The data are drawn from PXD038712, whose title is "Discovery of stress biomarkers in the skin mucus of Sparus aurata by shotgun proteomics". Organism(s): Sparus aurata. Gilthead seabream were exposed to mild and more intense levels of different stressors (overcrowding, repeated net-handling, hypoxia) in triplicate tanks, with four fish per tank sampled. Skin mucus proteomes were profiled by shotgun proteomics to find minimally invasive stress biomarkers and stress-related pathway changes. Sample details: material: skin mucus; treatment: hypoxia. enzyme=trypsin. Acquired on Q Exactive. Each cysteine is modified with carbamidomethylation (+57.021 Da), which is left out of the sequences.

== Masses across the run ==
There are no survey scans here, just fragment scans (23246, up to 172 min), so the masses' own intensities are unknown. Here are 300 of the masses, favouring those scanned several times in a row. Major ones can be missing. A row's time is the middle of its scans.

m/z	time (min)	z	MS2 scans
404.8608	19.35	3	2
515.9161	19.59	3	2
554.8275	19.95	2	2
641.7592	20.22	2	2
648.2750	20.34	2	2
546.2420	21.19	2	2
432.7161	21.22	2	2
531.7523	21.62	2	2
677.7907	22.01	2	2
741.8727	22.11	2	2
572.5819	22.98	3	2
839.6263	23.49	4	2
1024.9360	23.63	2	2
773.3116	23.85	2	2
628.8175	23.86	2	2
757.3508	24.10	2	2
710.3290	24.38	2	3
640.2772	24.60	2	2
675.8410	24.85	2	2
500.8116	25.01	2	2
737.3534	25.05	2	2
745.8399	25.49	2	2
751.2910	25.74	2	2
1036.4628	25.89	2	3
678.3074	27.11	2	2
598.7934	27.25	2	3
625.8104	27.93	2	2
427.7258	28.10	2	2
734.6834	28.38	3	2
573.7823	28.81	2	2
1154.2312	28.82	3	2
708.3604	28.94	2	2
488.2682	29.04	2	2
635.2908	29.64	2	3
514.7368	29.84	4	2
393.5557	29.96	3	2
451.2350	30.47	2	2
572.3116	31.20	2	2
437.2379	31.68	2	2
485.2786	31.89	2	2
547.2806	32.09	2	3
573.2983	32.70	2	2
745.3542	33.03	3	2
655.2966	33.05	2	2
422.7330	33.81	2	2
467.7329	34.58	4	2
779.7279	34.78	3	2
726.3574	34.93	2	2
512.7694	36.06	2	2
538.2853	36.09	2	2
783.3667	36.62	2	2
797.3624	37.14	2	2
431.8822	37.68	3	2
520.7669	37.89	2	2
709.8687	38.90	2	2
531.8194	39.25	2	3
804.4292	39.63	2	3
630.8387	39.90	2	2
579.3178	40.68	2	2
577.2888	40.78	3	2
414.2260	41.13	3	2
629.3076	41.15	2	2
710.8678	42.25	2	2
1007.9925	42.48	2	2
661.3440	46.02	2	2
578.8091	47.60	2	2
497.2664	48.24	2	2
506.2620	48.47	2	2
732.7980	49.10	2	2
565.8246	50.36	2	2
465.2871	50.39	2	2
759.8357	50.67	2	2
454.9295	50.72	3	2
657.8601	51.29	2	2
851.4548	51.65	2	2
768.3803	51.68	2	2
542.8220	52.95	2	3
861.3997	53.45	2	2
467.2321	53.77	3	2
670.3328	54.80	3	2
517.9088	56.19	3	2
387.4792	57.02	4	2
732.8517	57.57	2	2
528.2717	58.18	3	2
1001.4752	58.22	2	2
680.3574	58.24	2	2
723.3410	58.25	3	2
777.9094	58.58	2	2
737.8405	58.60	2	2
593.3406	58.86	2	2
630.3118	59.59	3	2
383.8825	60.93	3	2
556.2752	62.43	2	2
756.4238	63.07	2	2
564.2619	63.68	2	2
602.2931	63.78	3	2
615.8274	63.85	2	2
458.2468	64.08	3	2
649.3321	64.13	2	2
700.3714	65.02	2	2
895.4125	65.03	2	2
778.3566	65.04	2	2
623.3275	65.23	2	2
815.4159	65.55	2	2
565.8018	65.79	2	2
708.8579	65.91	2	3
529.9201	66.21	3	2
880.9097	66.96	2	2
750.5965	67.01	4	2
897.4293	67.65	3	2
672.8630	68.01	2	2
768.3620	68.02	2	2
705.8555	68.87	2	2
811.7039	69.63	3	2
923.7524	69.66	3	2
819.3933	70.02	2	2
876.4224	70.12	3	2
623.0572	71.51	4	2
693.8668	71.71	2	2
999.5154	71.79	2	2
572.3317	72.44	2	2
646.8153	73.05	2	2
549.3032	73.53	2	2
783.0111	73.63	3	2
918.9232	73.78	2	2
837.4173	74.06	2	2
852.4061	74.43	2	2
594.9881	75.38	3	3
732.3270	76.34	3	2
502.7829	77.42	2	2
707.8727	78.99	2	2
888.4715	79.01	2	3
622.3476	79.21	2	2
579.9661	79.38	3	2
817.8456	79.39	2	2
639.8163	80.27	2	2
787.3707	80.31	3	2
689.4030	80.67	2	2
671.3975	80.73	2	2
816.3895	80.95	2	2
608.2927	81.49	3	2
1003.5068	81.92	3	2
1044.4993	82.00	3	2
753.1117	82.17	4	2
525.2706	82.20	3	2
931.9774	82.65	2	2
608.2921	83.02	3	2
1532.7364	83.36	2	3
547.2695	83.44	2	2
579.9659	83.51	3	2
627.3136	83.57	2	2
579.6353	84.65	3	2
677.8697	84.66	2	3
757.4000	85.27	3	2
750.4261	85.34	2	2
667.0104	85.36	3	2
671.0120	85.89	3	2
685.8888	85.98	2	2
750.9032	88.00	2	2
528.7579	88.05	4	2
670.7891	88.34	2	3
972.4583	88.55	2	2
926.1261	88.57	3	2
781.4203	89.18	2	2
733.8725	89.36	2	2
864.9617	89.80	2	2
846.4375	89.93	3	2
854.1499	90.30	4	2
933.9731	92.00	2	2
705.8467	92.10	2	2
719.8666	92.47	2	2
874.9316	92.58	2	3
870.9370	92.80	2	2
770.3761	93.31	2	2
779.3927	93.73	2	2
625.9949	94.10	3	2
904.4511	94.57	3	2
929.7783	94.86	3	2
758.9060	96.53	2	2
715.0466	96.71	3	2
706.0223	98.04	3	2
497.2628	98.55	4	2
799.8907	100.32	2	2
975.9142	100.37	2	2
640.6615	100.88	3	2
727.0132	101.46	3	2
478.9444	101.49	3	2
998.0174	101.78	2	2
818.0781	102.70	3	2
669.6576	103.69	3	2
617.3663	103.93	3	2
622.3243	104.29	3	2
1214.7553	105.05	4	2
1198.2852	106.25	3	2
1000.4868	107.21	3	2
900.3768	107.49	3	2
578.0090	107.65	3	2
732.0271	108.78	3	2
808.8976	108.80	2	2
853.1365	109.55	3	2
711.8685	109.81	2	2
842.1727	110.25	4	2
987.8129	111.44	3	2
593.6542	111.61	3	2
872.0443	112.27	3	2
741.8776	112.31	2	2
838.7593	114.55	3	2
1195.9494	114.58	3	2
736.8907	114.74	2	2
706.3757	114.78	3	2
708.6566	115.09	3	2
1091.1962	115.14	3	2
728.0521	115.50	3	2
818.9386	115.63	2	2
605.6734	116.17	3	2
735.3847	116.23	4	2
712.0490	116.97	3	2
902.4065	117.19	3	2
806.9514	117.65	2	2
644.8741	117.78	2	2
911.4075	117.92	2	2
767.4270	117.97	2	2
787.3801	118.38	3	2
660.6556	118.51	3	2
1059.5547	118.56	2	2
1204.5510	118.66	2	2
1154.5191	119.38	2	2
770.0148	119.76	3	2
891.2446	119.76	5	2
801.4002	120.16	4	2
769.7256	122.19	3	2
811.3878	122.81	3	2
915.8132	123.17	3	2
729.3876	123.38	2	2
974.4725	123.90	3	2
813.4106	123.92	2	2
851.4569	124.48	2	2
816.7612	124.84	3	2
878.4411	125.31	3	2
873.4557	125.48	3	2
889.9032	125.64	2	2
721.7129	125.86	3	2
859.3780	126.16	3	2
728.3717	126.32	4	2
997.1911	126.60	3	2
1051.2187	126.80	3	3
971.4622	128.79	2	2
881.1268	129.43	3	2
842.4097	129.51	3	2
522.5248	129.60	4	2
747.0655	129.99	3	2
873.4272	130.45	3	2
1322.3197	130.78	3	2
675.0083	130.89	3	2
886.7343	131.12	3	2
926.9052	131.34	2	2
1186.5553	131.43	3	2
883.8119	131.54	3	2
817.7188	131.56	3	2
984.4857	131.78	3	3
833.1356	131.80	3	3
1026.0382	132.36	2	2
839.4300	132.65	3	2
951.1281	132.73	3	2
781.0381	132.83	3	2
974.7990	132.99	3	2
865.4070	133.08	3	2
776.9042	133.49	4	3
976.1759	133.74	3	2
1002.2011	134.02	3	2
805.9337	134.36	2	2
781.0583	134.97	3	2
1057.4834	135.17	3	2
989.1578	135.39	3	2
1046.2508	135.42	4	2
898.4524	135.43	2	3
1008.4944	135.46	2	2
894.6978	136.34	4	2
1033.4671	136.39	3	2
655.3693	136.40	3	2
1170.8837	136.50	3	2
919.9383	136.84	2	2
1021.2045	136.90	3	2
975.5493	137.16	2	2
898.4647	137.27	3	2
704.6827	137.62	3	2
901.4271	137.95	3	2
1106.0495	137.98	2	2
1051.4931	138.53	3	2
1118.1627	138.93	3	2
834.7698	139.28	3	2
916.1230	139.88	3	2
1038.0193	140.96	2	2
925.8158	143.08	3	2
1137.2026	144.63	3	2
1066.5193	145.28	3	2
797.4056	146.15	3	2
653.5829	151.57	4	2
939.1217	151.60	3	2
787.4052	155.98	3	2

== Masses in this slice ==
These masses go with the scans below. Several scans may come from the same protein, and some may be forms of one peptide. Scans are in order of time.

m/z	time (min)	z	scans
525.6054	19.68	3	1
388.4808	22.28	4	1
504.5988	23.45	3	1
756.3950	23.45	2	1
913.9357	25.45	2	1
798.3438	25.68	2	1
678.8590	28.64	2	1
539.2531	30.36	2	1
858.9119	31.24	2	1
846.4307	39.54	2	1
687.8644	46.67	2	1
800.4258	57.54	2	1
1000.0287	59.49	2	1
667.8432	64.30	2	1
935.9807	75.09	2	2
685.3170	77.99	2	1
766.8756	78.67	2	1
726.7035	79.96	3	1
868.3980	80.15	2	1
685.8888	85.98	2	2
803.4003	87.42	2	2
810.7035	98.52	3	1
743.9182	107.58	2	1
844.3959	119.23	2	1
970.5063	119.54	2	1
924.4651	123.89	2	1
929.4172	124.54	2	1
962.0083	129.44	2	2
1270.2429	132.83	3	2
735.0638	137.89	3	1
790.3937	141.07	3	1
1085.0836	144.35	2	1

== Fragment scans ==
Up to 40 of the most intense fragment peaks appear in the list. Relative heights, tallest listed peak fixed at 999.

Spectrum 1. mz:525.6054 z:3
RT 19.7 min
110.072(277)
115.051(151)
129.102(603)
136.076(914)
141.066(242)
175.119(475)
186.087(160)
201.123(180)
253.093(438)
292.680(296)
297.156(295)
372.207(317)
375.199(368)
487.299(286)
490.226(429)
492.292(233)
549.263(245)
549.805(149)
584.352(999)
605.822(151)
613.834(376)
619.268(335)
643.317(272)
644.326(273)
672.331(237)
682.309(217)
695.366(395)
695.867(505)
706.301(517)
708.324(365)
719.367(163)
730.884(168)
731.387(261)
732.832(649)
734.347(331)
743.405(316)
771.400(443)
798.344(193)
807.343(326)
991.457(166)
Best match: GGAYQDRDKPAQIR
Conf.: very strong, 99%
Source protein: T-complex protein 1 subunit delta (CCT4, A0A671TEU4)
Fragment matches:
y5: 584.352
imm(Y): 136.076
y11++ iso1: 695.867
y1: 175.119
y11++: 695.366
y10++: 613.834
y5++: 292.680
PAQ internal: 297.156
y4: 487.299
y12++ iso1: 731.387
y8++: 492.292
y12++: 730.884
b9: 991.457
b3: 186.087
b2: 115.051
y9++: 549.805
Likely also present: ITERDGVTSEDAER (3+), giving y3 375.199, y4 490.226, y5 619.268, b6 672.331, y6 706.301, b7 771.400

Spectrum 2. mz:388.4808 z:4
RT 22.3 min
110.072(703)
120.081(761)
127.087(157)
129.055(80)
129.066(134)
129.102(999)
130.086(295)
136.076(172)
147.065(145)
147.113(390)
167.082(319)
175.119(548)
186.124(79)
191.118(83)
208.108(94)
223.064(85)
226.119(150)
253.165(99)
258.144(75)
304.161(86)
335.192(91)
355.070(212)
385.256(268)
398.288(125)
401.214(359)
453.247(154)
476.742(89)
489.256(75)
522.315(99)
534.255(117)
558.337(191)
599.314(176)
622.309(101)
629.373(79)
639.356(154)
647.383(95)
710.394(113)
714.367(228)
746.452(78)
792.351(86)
Best match: IRKPTLDKPTPER
Conf.: strong, 90%
Source protein: 3-ketoacyl-CoA reductase (HSD17B12, A0A671XZP5)
Fragment matches:
y1: 175.119
y3: 401.214
y5: 599.314
b2-NH3++: 127.087
b3: 398.288
b2-NH3: 253.165
y2: 304.161

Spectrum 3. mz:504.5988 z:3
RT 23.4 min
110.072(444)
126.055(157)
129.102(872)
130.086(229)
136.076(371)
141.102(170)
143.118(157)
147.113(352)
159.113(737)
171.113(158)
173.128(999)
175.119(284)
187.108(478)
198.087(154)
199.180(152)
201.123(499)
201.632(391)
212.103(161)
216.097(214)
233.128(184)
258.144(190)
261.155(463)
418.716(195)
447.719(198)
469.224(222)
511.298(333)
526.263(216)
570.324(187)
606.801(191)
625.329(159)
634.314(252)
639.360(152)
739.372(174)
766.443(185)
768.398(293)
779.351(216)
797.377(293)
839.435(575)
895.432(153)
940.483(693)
Best match: VSLGSQTAEQHINK
Conf.: very strong, 99%
Source protein: Ig-like domain-containing protein (A0A671Z0T2)
Fragment matches:
SL-CO internal: 173.128
y1-H2O: 129.102
a2: 159.113
y8: 940.483
y7: 839.435
SL internal: 201.123
b2: 187.108
y2: 261.155
imm(H): 110.072
y1: 147.113
y4: 511.298
y6: 768.398
y1-NH3: 130.086
y9-NH3++: 526.263
SQ internal: 216.097
y11++: 606.801
SLG internal: 258.144
LG internal: 171.113
LG-CO internal: 143.118
SQ-H2O internal: 198.087
y5: 639.360

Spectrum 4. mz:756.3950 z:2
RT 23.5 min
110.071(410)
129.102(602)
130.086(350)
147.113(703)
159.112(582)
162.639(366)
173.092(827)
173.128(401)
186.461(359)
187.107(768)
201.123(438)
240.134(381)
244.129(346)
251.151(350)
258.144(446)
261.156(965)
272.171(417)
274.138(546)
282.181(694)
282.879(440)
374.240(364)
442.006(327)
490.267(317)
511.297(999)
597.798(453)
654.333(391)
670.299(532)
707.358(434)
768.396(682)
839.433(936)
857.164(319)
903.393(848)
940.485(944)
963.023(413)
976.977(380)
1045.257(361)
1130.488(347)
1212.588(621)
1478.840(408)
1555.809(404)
Same neutral mass as scan 3, in a different charge state and at about the same time. Shared peaks include that scan's b2, y1, y2, y4, y6, y7 and y8.
Best match: VSLGSQTAEQHINK
Conf.: very strong, 99%
Source protein: Ig-like domain-containing protein (A0A671Z0T2)
Fragment matches:
y4: 511.297
y2: 261.156
y8: 940.485
y7: 839.433
TA internal: 173.092
b2: 187.107
y1: 147.113
b3-H2O: 282.181
y6: 768.396
y11: 1212.588
y1-H2O: 129.102
a2: 159.112
y11-H2O++: 597.798
SLG internal: 258.144
SL internal: 201.123
imm(H): 110.071
SL-CO internal: 173.128
y12-H2O++: 654.333
SLG-H2O internal: 240.134
y3: 374.240
HI internal: 251.151
y1-NH3: 130.086
y2-NH3: 244.129

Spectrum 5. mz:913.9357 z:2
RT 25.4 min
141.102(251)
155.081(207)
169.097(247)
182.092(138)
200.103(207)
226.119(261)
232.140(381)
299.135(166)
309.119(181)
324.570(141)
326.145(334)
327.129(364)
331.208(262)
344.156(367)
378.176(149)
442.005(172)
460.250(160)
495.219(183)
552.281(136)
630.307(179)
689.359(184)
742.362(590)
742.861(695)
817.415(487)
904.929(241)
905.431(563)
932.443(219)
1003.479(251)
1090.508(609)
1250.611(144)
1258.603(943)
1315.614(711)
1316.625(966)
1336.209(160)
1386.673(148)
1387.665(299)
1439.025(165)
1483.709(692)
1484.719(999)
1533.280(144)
Best match: QAGSPAGPASADQTQEVGR
Conf.: very strong, 99%
Source protein: Serine/threonine-protein kinase MRCK alpha (CDC42BPA, A0A671WHU1)
Fragment matches:
y15 iso1: 1484.719
y13 iso1: 1316.625
y12: 1258.603
y13: 1315.614
y15++ iso1: 742.861
y15: 1483.709
y10: 1090.508
y15++: 742.362
p-NH3++: 905.431
y7: 817.415
y2: 232.140
b4: 344.156
b4-NH3: 327.129
b4-H2O: 326.145
y3: 331.208
PAG internal: 226.119
PA-CO internal: 141.102
y9: 1003.479
PA internal: 169.097
p-H2O++: 904.929
y8: 932.443
GP internal: 155.081
b2: 200.103
y6: 689.359
b6-NH3: 495.219
y4: 460.250
y14: 1386.673
b2-H2O: 182.092

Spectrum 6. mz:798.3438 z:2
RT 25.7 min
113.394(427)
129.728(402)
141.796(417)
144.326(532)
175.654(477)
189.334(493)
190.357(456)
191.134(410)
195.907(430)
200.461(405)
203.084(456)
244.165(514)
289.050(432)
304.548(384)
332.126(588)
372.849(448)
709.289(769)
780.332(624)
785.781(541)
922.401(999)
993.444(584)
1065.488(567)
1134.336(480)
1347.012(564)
Best match: MAEEAAAAAASCSNNK
Conf.: strong, 90%
Source protein: Cullin-4B (CUL4B, A0A671WYG6)
Fragment matches:
y9: 922.401
y6: 709.289
y7: 780.332
b3: 332.126
y10: 993.444
b2: 203.084

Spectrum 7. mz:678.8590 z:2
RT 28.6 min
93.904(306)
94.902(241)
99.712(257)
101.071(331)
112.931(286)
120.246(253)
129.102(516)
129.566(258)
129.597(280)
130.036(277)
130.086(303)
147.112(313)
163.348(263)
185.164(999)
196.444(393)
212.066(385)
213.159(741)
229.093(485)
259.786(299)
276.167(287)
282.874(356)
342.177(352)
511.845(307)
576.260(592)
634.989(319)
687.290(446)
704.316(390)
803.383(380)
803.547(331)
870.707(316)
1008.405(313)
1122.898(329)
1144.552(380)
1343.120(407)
Best match: IVVNQVQGADGEK
Conf.: strong, 90%
Source protein: Semaphorin-1A (sema4e, A0A671X677)
Fragment matches:
a2: 185.164
b2: 213.159
y6: 576.260
y1-H2O: 129.102
y7-NH3: 687.290
y7: 704.316
y11: 1144.552
y8: 803.383
VNQ internal: 342.177
imm(Q): 101.071
y1: 147.112
y1-NH3: 130.086

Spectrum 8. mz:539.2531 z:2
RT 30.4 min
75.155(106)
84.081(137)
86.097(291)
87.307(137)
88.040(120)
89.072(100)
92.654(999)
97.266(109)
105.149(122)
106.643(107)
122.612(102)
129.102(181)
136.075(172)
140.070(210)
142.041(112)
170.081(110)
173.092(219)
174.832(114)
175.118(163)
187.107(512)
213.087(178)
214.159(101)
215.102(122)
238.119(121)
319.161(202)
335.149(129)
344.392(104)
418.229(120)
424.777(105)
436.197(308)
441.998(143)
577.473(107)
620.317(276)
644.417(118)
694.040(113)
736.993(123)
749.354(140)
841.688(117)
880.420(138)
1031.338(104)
Best match: DVNEAITCR
Conf.: very strong, 99%
Source protein: V-rel avian reticuloendotheliosis viral oncogene homolog A (rela, A0A671TMQ7)
Fragment matches:
a2: 187.107
y3: 436.197
imm(L/I): 86.097
y5: 620.317
y1: 175.118
y6: 749.354
y2: 335.149
b2: 215.102
a1: 88.040

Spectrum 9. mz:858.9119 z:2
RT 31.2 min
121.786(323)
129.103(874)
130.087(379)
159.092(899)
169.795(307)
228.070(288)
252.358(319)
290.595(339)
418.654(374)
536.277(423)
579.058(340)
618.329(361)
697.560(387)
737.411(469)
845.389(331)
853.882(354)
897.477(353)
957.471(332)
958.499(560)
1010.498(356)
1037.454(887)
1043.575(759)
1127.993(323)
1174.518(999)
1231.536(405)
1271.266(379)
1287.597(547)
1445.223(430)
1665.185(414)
Best match: VTTQLHGSADSASWEK
Conf.: strong, 90%
Source protein: Cytosol aminopeptidase (LAP3, A0A671YJU8)
Fragment matches:
y11: 1174.518
imm(W): 159.092
y10: 1037.454
y1-H2O: 129.103
y12: 1287.597
y1-NH3: 130.087
b10: 1010.498

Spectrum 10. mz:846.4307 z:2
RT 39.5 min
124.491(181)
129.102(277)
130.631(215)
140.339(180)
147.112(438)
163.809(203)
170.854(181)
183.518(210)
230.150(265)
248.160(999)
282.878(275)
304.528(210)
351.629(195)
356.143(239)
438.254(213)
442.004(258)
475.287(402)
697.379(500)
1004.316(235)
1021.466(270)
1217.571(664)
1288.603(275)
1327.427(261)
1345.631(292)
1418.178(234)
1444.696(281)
Best match: RGPCIIYNQDAGVTK
Conf.: strong, 90%
Source protein: Ribosomal protein L4 (RPL4, A0A671VF19)
Fragment matches:
y2: 248.160
b10: 1217.571
b6: 697.379
y1: 147.112
y5: 475.287
b12: 1345.631
b13: 1444.696
y1-H2O: 129.102
b11: 1288.603
y2-H2O: 230.150

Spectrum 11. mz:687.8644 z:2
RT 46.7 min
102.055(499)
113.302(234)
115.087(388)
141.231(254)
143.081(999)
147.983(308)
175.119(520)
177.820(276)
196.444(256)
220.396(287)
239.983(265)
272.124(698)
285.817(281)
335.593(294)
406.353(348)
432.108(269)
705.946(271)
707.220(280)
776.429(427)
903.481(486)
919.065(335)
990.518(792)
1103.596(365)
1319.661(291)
Best match: AAELSQ[+0.9840]SQGTIIR
Conf.: weak, 60%
Lower-ranked matches: AAELSQSQ[+0.9840]GTIIR (very weak, 25%)
The site of the modification is ambiguous.
Source protein: Uncharacterized LOC115595801 (LOC115595801, A0A671WA99)
Fragment matches under the best match:
b2: 143.081
y9: 990.518
b3: 272.124
y1: 175.119
imm(E): 102.055
y8: 903.481
a2: 115.087
y10: 1103.596

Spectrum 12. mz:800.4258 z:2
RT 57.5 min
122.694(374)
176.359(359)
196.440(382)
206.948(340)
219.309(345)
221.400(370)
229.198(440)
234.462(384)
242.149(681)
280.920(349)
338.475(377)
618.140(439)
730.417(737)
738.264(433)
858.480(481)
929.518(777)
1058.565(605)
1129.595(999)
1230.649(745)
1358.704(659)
Best match: LQQTAEAQSILNQR
Conf.: very strong, 99%
Source protein: EPS8 signaling adaptor L1a (eps8l1a, A0A671W900)
Fragment matches:
y10: 1129.595
y8: 929.518
y11: 1230.649
y6: 730.417
b2: 242.149
y12: 1358.704
y9: 1058.565
y7: 858.480

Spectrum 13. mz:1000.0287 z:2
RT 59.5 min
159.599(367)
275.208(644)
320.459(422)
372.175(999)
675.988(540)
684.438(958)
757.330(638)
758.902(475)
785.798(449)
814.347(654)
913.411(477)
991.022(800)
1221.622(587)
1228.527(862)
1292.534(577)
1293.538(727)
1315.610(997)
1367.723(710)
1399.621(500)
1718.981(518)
Best match: EIEIFPAERDDAPIQKK
Conf.: strong, 90%
Source protein: Inositol-1-monophosphatase (LOC115570187, A0A671WGG2)
Fragment matches:
b3: 372.175
b11: 1315.610
y6: 684.438
p-H2O++: 991.022
y12: 1367.723
y2: 275.208

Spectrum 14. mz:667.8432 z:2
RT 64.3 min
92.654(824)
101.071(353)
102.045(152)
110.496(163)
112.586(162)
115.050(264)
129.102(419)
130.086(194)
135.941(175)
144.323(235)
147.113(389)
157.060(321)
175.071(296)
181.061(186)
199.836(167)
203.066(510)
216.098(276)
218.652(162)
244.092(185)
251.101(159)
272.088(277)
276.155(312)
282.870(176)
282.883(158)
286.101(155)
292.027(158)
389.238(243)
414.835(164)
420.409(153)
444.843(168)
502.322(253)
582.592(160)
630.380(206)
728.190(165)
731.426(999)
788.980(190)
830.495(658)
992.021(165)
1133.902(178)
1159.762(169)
Best match: SDSSQVTQLLEK
Conf.: very strong, 99%
Source protein: AIG1-type G domain-containing protein (A0A671U0M7)
Fragment matches:
y6: 731.426
y7: 830.495
b2: 203.066
y1-H2O: 129.102
y1: 147.113
imm(Q): 101.071
y2: 276.155
a2: 175.071
b3-H2O: 272.088
SQ internal: 216.098
y4: 502.322
y3: 389.238
y5: 630.380
y1-NH3: 130.086

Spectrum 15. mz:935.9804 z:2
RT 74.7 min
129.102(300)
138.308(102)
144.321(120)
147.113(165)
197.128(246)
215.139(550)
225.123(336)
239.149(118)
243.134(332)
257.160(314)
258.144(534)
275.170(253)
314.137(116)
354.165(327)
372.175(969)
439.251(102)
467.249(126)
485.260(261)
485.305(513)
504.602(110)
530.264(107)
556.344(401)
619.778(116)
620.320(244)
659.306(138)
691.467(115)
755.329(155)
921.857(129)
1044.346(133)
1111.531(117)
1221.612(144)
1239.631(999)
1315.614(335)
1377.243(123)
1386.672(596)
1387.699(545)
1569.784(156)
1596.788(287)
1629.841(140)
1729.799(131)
Relative to scan 13, this peptide measures about 128.10 Da lighter. Shared peaks include that scan's b3 and b11. Moved by the same mass: scan 13's y2 to 147.113 (y1 here), y6 to 556.344 (y5 here), y12 to 1239.631 (y11 here).
Best match: EIEIFPAERDDAPIQK
Conf.: very strong, 99%
Source protein: Inositol-1-monophosphatase (LOC115570187, A0A671WGG2)
Fragment matches:
y11: 1239.631
b3: 372.175
a2: 215.139
y2-NH3: 258.144
y4: 485.305
y5: 556.344
b2-H2O: 225.123
b11: 1315.614
b2: 243.134
b3-H2O: 354.165
y2-H2O: 257.160
y1-H2O: 129.102
b14: 1596.788
b4: 485.260
y2: 275.170
y11++: 620.320
y1: 147.113
y11-H2O: 1221.612
b4-H2O: 467.249

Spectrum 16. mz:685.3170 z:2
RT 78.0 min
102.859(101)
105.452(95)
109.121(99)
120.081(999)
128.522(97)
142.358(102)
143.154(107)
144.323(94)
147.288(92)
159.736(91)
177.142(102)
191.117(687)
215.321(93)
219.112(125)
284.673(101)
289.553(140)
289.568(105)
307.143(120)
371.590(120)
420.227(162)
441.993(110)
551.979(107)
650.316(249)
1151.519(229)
Best match: AFGTDDLTEICK
Conf.: strong, 90%
Source protein: Ribosome maturation protein SBDS (SBDS, A0A671WH79)
Fragment matches:
imm(F): 120.081
a2: 191.117
y5: 650.316
y10: 1151.519
y3: 420.227
b2: 219.112
y2: 307.143

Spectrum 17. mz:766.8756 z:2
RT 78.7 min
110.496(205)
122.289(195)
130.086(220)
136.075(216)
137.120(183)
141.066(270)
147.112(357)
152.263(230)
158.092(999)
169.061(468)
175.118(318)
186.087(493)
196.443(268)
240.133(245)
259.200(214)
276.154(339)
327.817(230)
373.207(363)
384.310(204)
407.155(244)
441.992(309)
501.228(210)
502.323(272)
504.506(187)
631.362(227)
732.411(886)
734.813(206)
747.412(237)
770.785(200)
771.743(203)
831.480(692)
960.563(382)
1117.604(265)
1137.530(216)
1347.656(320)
Best match: NADDGTQVTELLEK
Conf.: very strong, 99%
Source protein: AIG1-type G domain-containing protein (A0A671U0M7)
Fragment matches:
a2: 158.092
y6: 732.411
y7: 831.480
b2: 186.087
b2-NH3: 169.061
y1: 147.112
y2: 276.154
y12: 1347.656
y4: 502.323
y10: 1117.604
y5: 631.362
y1-NH3: 130.086

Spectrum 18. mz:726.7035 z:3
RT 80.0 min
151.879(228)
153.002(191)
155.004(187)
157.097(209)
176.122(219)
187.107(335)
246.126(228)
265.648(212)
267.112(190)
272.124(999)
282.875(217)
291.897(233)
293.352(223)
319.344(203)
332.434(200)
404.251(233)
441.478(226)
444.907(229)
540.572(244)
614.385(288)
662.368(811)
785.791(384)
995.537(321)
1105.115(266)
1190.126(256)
Best match: GVDVCINNAGLAHNEPLLSGK
Conf.: weak, 60%
Source protein: Dehydrogenase/reductase SDR family member 11 (DHRS11, A0A671YFM2), if the peptide is right
Fragment matches:
b3: 272.124
y2-NH3: 187.107
y6: 614.385
y4: 404.251
b2: 157.097

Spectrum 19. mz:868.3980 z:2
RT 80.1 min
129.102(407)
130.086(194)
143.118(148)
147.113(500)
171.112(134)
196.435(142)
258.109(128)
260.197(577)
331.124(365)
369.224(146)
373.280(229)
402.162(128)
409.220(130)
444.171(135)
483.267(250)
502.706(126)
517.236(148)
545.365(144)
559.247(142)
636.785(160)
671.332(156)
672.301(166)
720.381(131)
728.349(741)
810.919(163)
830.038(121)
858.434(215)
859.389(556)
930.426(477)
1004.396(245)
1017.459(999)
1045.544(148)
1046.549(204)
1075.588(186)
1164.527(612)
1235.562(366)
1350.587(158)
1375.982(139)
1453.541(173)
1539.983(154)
Best match: VATNDAFSAMGGMGGPPR
Conf.: very strong, 99%
Source protein: Far upstream element (FUSE) binding protein 1 (FUBP1, A0A671VBD4)
Fragment matches:
y11: 1017.459
y8: 728.349
y12: 1164.527
y9: 859.389
y10: 930.426
y13: 1235.562
TND internal: 331.124
y5: 483.267
y14: 1350.587
y7: 671.332
a2: 143.118
y3: 369.224
b2: 171.112
y4-NH3: 409.220
ATND internal: 402.162

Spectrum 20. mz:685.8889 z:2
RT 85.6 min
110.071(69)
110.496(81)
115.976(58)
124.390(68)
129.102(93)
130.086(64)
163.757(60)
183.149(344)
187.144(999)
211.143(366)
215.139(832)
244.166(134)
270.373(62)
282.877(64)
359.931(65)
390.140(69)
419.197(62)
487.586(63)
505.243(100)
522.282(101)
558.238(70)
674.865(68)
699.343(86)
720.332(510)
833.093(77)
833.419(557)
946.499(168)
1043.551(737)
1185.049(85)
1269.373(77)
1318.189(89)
Best match: unknown

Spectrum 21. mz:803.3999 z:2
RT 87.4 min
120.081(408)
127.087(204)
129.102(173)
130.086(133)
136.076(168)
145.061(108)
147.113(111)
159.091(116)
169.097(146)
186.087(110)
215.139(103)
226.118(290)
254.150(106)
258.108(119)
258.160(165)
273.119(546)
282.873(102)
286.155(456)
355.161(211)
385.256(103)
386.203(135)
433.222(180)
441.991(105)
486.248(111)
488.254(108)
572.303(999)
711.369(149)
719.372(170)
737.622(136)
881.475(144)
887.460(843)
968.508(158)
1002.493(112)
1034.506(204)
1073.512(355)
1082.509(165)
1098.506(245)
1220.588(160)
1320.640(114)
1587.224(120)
Best match: SGQLFADPAFPAEQK
Conf.: very strong, 99%
Source protein: Calpain 12 (capn12, A0A671VZW4)
Fragment matches:
y5: 572.303
y8: 887.460
b3: 273.119
imm(F): 120.081
ADPA internal: 355.161
y1-H2O: 129.102
y6: 719.372
y11: 1220.588
PA internal: 169.097
b4: 386.203
y1-NH3: 130.086
EQ internal: 258.108
y9: 1002.493
y1: 147.113
GQ internal: 186.087
b2: 145.061

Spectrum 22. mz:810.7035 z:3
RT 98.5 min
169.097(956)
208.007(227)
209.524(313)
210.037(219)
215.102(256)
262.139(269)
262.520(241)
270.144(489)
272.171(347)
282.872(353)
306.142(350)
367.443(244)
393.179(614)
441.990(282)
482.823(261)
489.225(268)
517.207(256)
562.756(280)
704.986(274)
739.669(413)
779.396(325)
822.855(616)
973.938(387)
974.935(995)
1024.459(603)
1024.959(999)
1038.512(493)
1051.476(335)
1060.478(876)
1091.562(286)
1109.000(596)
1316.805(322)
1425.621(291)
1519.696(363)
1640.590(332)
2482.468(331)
Best match: VDPATGFVTGGNRFNCGTWMDK
Conf.: weak, 60%
Source protein: Glycogen debranching enzyme (AGL, A0A671UFB2), if the peptide is right
Fragment matches:
y18++ iso1: 1024.959
y3: 393.179
y18++: 1024.459
y17++: 973.938
y2: 262.139
b2: 215.102

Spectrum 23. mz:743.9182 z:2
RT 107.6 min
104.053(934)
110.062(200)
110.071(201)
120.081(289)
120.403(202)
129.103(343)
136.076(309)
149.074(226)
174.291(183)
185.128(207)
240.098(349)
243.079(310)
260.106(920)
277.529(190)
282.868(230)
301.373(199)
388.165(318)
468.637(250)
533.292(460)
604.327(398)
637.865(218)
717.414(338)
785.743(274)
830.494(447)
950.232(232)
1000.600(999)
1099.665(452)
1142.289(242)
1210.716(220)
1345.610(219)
Best match: MQQVGILLAGTLDK
Conf.: very strong, 99%
Source protein: Death associated protein 1b (DAPL1, A0A671YTY3)
Fragment matches:
y10: 1000.600
imm(M): 104.053
b2: 260.106
y5: 533.292
y11: 1099.665
y8: 830.494
y6: 604.327
y1-H2O: 129.103
y7: 717.414
b3: 388.165
b2-NH3: 243.079
LA internal: 185.128

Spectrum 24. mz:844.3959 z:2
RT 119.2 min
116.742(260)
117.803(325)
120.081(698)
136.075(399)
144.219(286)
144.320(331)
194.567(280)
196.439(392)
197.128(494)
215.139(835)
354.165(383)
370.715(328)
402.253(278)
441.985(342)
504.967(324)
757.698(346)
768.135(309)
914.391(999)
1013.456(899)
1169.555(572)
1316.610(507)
Best match: ELEFGVVYSCLEDK
Conf.: strong, 90%
Source protein: Inositol-1-monophosphatase (LOC115570187, A0A671WGG2)
Fragment matches:
y7: 914.391
y8: 1013.456
a2: 215.139
imm(F): 120.081
y10: 1169.555
y11: 1316.610
imm(Y): 136.075
b3-H2O: 354.165

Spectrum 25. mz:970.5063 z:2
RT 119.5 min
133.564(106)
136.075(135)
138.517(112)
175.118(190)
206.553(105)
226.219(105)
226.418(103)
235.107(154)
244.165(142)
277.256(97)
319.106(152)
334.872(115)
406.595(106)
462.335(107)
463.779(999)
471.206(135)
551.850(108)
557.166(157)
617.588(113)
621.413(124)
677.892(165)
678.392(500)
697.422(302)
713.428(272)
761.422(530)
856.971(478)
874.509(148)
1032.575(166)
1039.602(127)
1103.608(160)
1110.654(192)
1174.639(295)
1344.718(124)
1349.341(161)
Best match: YAICSAVAASAIPALVM[+15.9949]SK isolated at M+1
Conf.: strong, 85%
Source protein: Ribosomal protein L4 (RPL4, A0A671VF19)
Fragment matches:
y7: 761.422
y7-CH4SO: 697.422
y12: 1174.639
y12-CH4SO: 1110.654
y10: 1032.575
y11: 1103.608
b2: 235.107
CSA internal: 319.106
y8: 874.509
imm(Y): 136.075

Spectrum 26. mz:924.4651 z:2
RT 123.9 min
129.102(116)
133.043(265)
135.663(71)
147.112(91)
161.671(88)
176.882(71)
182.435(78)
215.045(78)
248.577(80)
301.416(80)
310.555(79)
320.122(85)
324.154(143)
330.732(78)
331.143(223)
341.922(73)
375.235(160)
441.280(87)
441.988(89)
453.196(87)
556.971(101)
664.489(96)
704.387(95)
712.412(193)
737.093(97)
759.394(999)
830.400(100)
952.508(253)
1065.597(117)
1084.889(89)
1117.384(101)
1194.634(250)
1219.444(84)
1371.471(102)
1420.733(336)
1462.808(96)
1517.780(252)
Best match: IGCPPEEITFLTDVTR
Conf.: strong, 90%
Source protein: Enolase-phosphatase E1 (ENOPH1, A0A671WKJ3)
Fragment matches:
y13++: 759.394
y12: 1420.733
imm(C(cam)): 133.043
y8: 952.508
y13: 1517.780
y10: 1194.634
b3: 331.143
y3: 375.235
PPE internal: 324.154
y9: 1065.597
y14-H2O++: 830.400
y6: 704.387
PPEE internal: 453.196

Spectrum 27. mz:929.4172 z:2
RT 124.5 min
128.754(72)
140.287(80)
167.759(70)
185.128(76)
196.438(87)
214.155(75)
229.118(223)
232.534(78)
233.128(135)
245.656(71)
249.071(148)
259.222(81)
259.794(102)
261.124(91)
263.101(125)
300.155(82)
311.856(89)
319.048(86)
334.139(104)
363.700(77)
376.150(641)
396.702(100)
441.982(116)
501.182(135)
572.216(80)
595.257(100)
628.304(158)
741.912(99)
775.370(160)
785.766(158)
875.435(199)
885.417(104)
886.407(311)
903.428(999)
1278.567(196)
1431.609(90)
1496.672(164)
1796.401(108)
Best match: QLRDDFQPYDFALDD
Conf.: strong, 90%
Source protein: CWF19-like protein 1 (CWF19L1, A0A671YAG3)
Fragment matches:
b7: 903.428
PYD internal: 376.150
b7-NH3: 886.407
a7: 875.435
b10: 1278.567
b12: 1496.672
b6: 775.370
b5: 628.304
y2: 249.071
DFA internal: 334.139
b7-H2O: 885.417
ALD internal: 300.155
a2: 214.155

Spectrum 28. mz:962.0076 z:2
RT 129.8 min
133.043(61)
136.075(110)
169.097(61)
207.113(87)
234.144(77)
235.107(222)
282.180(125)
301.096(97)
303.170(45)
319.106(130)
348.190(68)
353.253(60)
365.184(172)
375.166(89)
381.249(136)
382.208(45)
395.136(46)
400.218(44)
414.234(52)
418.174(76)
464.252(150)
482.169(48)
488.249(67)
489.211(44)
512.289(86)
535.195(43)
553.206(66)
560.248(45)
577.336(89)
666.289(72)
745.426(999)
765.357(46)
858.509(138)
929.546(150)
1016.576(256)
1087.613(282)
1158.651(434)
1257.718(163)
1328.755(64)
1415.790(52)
Best match: YAICSAVAASAIPALVMSK
Conf.: very strong, 99%
Source protein: Ribosomal protein L4 (RPL4, A0A671VF19)
Fragment matches:
y7: 745.426
y12: 1158.651
y11: 1087.613
y10: 1016.576
b2: 235.107
y3: 365.184
y13: 1257.718
y4: 464.252
y9: 929.546
y8: 858.509
PALV internal: 381.249
CSA internal: 319.106
AIP internal: 282.180
imm(Y): 136.075
CSA-H2O internal: 301.096
y5: 577.336
a2: 207.113
PALVM internal: 512.289
y2: 234.144
CSAV internal: 418.174
b6: 666.289
b3: 348.190
y14: 1328.755
PA internal: 169.097
imm(C(cam)): 133.043
y15: 1415.790
b7: 765.357

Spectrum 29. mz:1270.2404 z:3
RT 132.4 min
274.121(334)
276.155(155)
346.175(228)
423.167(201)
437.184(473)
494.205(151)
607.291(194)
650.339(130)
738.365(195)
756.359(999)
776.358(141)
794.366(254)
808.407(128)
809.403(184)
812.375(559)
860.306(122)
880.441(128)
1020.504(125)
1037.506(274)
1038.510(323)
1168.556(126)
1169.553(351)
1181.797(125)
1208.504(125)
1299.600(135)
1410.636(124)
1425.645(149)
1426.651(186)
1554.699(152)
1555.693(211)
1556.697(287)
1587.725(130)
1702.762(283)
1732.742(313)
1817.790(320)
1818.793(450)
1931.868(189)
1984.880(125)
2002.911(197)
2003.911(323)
Best match: SQTDPPSVPICELYPSGTFPIGQECEYPPSQDGR
Conf.: weak, 60%
Source protein: Methionine aminopeptidase 2 (METAP2, A0A671WX45), if the peptide is right
Fragment matches:
y7: 756.359
b8: 812.375
y15: 1732.742
b8-H2O: 794.366
TFP internal: 346.175
PICELY internal: 776.358
b14: 1587.725
y10: 1208.504

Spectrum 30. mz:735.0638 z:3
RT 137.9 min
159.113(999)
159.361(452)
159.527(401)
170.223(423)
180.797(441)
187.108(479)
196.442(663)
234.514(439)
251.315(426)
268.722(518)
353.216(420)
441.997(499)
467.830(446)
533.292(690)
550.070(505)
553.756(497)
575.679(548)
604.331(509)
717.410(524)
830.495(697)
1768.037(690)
Relative to scan 23, the neutral mass is about 716.35 Da heavier. Recurring here: that scan's y5, y6, y7 and y8.
Best match: SVATSN[+0.9840]RMQQVGILLAGTLDK
Conf.: weak, 55%
Lower-ranked matches: SVATSNRMQQ[+0.9840]VGILLAGTLDK (very weak, 20%); SVATSNRMQ[+0.9840]QVGILLAGTLDK (very weak, 10%)
Source protein: Death associated protein 1b (DAPL1, A0A671YTY3)
Fragment matches under the best match:
a2: 159.113
y8: 830.495
y5: 533.292
y7: 717.410
y6: 604.331
b2: 187.108

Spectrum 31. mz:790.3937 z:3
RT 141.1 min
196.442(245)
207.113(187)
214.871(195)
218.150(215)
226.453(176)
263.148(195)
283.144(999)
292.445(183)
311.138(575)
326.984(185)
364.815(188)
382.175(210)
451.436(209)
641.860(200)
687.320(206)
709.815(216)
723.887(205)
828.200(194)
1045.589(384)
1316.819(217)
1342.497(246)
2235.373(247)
Best match: FYAYDGEELHVVASSLEQLAK
Conf.: weak, 60%
Source protein: US22 family protein (LOC115579149, A0A671UJX4), if the peptide is right
Fragment matches:
a2: 283.144
b2: 311.138
y10: 1045.589
y2: 218.150
b3: 382.175

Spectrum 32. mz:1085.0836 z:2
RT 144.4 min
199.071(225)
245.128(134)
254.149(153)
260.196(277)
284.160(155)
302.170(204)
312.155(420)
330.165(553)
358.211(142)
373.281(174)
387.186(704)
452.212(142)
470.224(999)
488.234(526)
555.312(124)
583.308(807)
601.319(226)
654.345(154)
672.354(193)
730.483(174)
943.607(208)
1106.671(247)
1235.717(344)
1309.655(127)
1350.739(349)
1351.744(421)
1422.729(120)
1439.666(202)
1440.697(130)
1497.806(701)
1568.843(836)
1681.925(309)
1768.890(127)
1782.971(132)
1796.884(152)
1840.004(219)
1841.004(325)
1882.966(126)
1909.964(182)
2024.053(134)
Best match: [+42.0106]-SSLGTLAFDEYGRPFIIIK
Conf.: very strong, 99%
Source protein: T-complex protein 1 subunit epsilon (CCT5, A0A671XH78)
Fragment matches:
b5-H2O: 470.224
y13: 1568.843
b6-H2O: 583.308
b4: 387.186
y12: 1497.806
b3: 330.165
b5: 488.234
y11 iso1: 1351.744
b3-H2O: 312.155
y11: 1350.739
y10: 1235.717
y16 iso1: 1841.004
y14: 1681.925
y2: 260.196
y9: 1106.671
b6: 601.319
b2-H2O: 199.071
y16: 1840.004
y8: 943.607
a3: 302.170
b13: 1439.666
b7: 672.354
b17: 1909.964
y3: 373.281
y6: 730.483
b7-H2O: 654.345
b16: 1796.884
PFI internal: 358.211
PF internal: 245.128
y15: 1782.971
a16: 1768.890

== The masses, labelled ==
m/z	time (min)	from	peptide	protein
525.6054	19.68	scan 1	GGAYQDRDKPAQIR	CCT4
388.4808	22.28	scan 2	IRKPTLDKPTPER	HSD17B12
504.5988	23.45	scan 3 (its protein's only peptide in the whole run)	VSLGSQTAEQHINK	Ig-like domain-containing protein (A0A671Z0T2) (rests on one peptide)
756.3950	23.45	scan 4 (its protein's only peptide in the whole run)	VSLGSQTAEQHINK	Ig-like domain-containing protein (A0A671Z0T2) (rests on one peptide)
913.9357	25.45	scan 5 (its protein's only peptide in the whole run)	QAGSPAGPASADQTQEVGR	CDC42BPA (rests on one peptide)
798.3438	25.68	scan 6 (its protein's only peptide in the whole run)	MAEEAAAAAASCSNNK	CUL4B (rests on one peptide)
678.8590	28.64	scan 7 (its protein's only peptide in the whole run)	IVVNQVQGADGEK	sema4e (rests on one peptide)
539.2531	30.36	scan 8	DVNEAITCR	rela
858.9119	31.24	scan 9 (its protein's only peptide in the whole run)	VTTQLHGSADSASWEK	LAP3 (rests on one peptide)
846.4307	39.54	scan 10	RGPCIIYNQDAGVTK	RPL4
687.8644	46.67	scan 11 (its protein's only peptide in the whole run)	AAELSQ[+0.9840]SQGTIIR (site uncertain)	Uncharacterized LOC115595801 (A0A671WA99) (rests on one peptide)
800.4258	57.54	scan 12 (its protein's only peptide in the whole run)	LQQTAEAQSILNQR	eps8l1a (rests on one peptide)
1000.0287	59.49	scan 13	EIEIFPAERDDAPIQKK	Inositol-1-monophosphatase (A0A671WGG2)
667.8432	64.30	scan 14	SDSSQVTQLLEK	AIG1-type G domain-containing protein (A0A671U0M7)
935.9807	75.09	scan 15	EIEIFPAERDDAPIQK	Inositol-1-monophosphatase (A0A671WGG2)
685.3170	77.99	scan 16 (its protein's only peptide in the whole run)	AFGTDDLTEICK	SBDS (rests on one peptide)
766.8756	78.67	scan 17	NADDGTQVTELLEK	AIG1-type G domain-containing protein (A0A671U0M7)
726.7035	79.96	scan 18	GVDVCINNAGLAHNEPLLSGK (uncertain)	DHRS11, if the peptide is right
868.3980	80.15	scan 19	VATNDAFSAMGGMGGPPR	FUBP1
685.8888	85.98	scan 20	not assigned	-
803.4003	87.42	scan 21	SGQLFADPAFPAEQK	capn12
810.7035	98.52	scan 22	VDPATGFVTGGNRFNCGTWMDK (uncertain)	AGL, if the peptide is right
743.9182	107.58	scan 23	MQQVGILLAGTLDK	DAPL1
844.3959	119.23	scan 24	ELEFGVVYSCLEDK	Inositol-1-monophosphatase (A0A671WGG2)
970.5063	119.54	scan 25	YAICSAVAASAIPALVM[+15.9949]SK isolated at M+1	RPL4
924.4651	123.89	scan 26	IGCPPEEITFLTDVTR	ENOPH1
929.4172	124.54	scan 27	QLRDDFQPYDFALDD	CWF19L1
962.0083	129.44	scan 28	YAICSAVAASAIPALVMSK	RPL4
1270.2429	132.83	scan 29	SQTDPPSVPICELYPSGTFPIGQECEYPPSQDGR (uncertain)	METAP2, if the peptide is right
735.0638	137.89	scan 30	SVATSN[+0.9840]RMQQVGILLAGTLDK (uncertain)	DAPL1
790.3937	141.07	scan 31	FYAYDGEELHVVASSLEQLAK (uncertain)	US22 family protein (A0A671UJX4), if the peptide is right
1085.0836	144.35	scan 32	[+42.0106]-SSLGTLAFDEYGRPFIIIK	CCT5

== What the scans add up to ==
- Scans 10, 25 and 28: 2 peptides of Ribosomal protein L4 (RPL4, A0A671VF19). These scans cover residues 122-140 and 205-219 of its 376 residues.
- Scans 13, 15 and 24: 3 peptides of Inositol-1-monophosphatase (LOC115570187, A0A671WGG2). These scans cover residues 119-132 and 268-284 of its 284 residues.
- Scans 14 and 17: 2 peptides of AIG1-type G domain-containing protein (A0A671U0M7). These scans cover residues 181-192 and 379-392 of its 835 residues.
- Scans 23 and 30: 2 peptides of Death associated protein 1b (DAPL1, A0A671YTY3). These scans cover residues 58-78 of its 116 residues.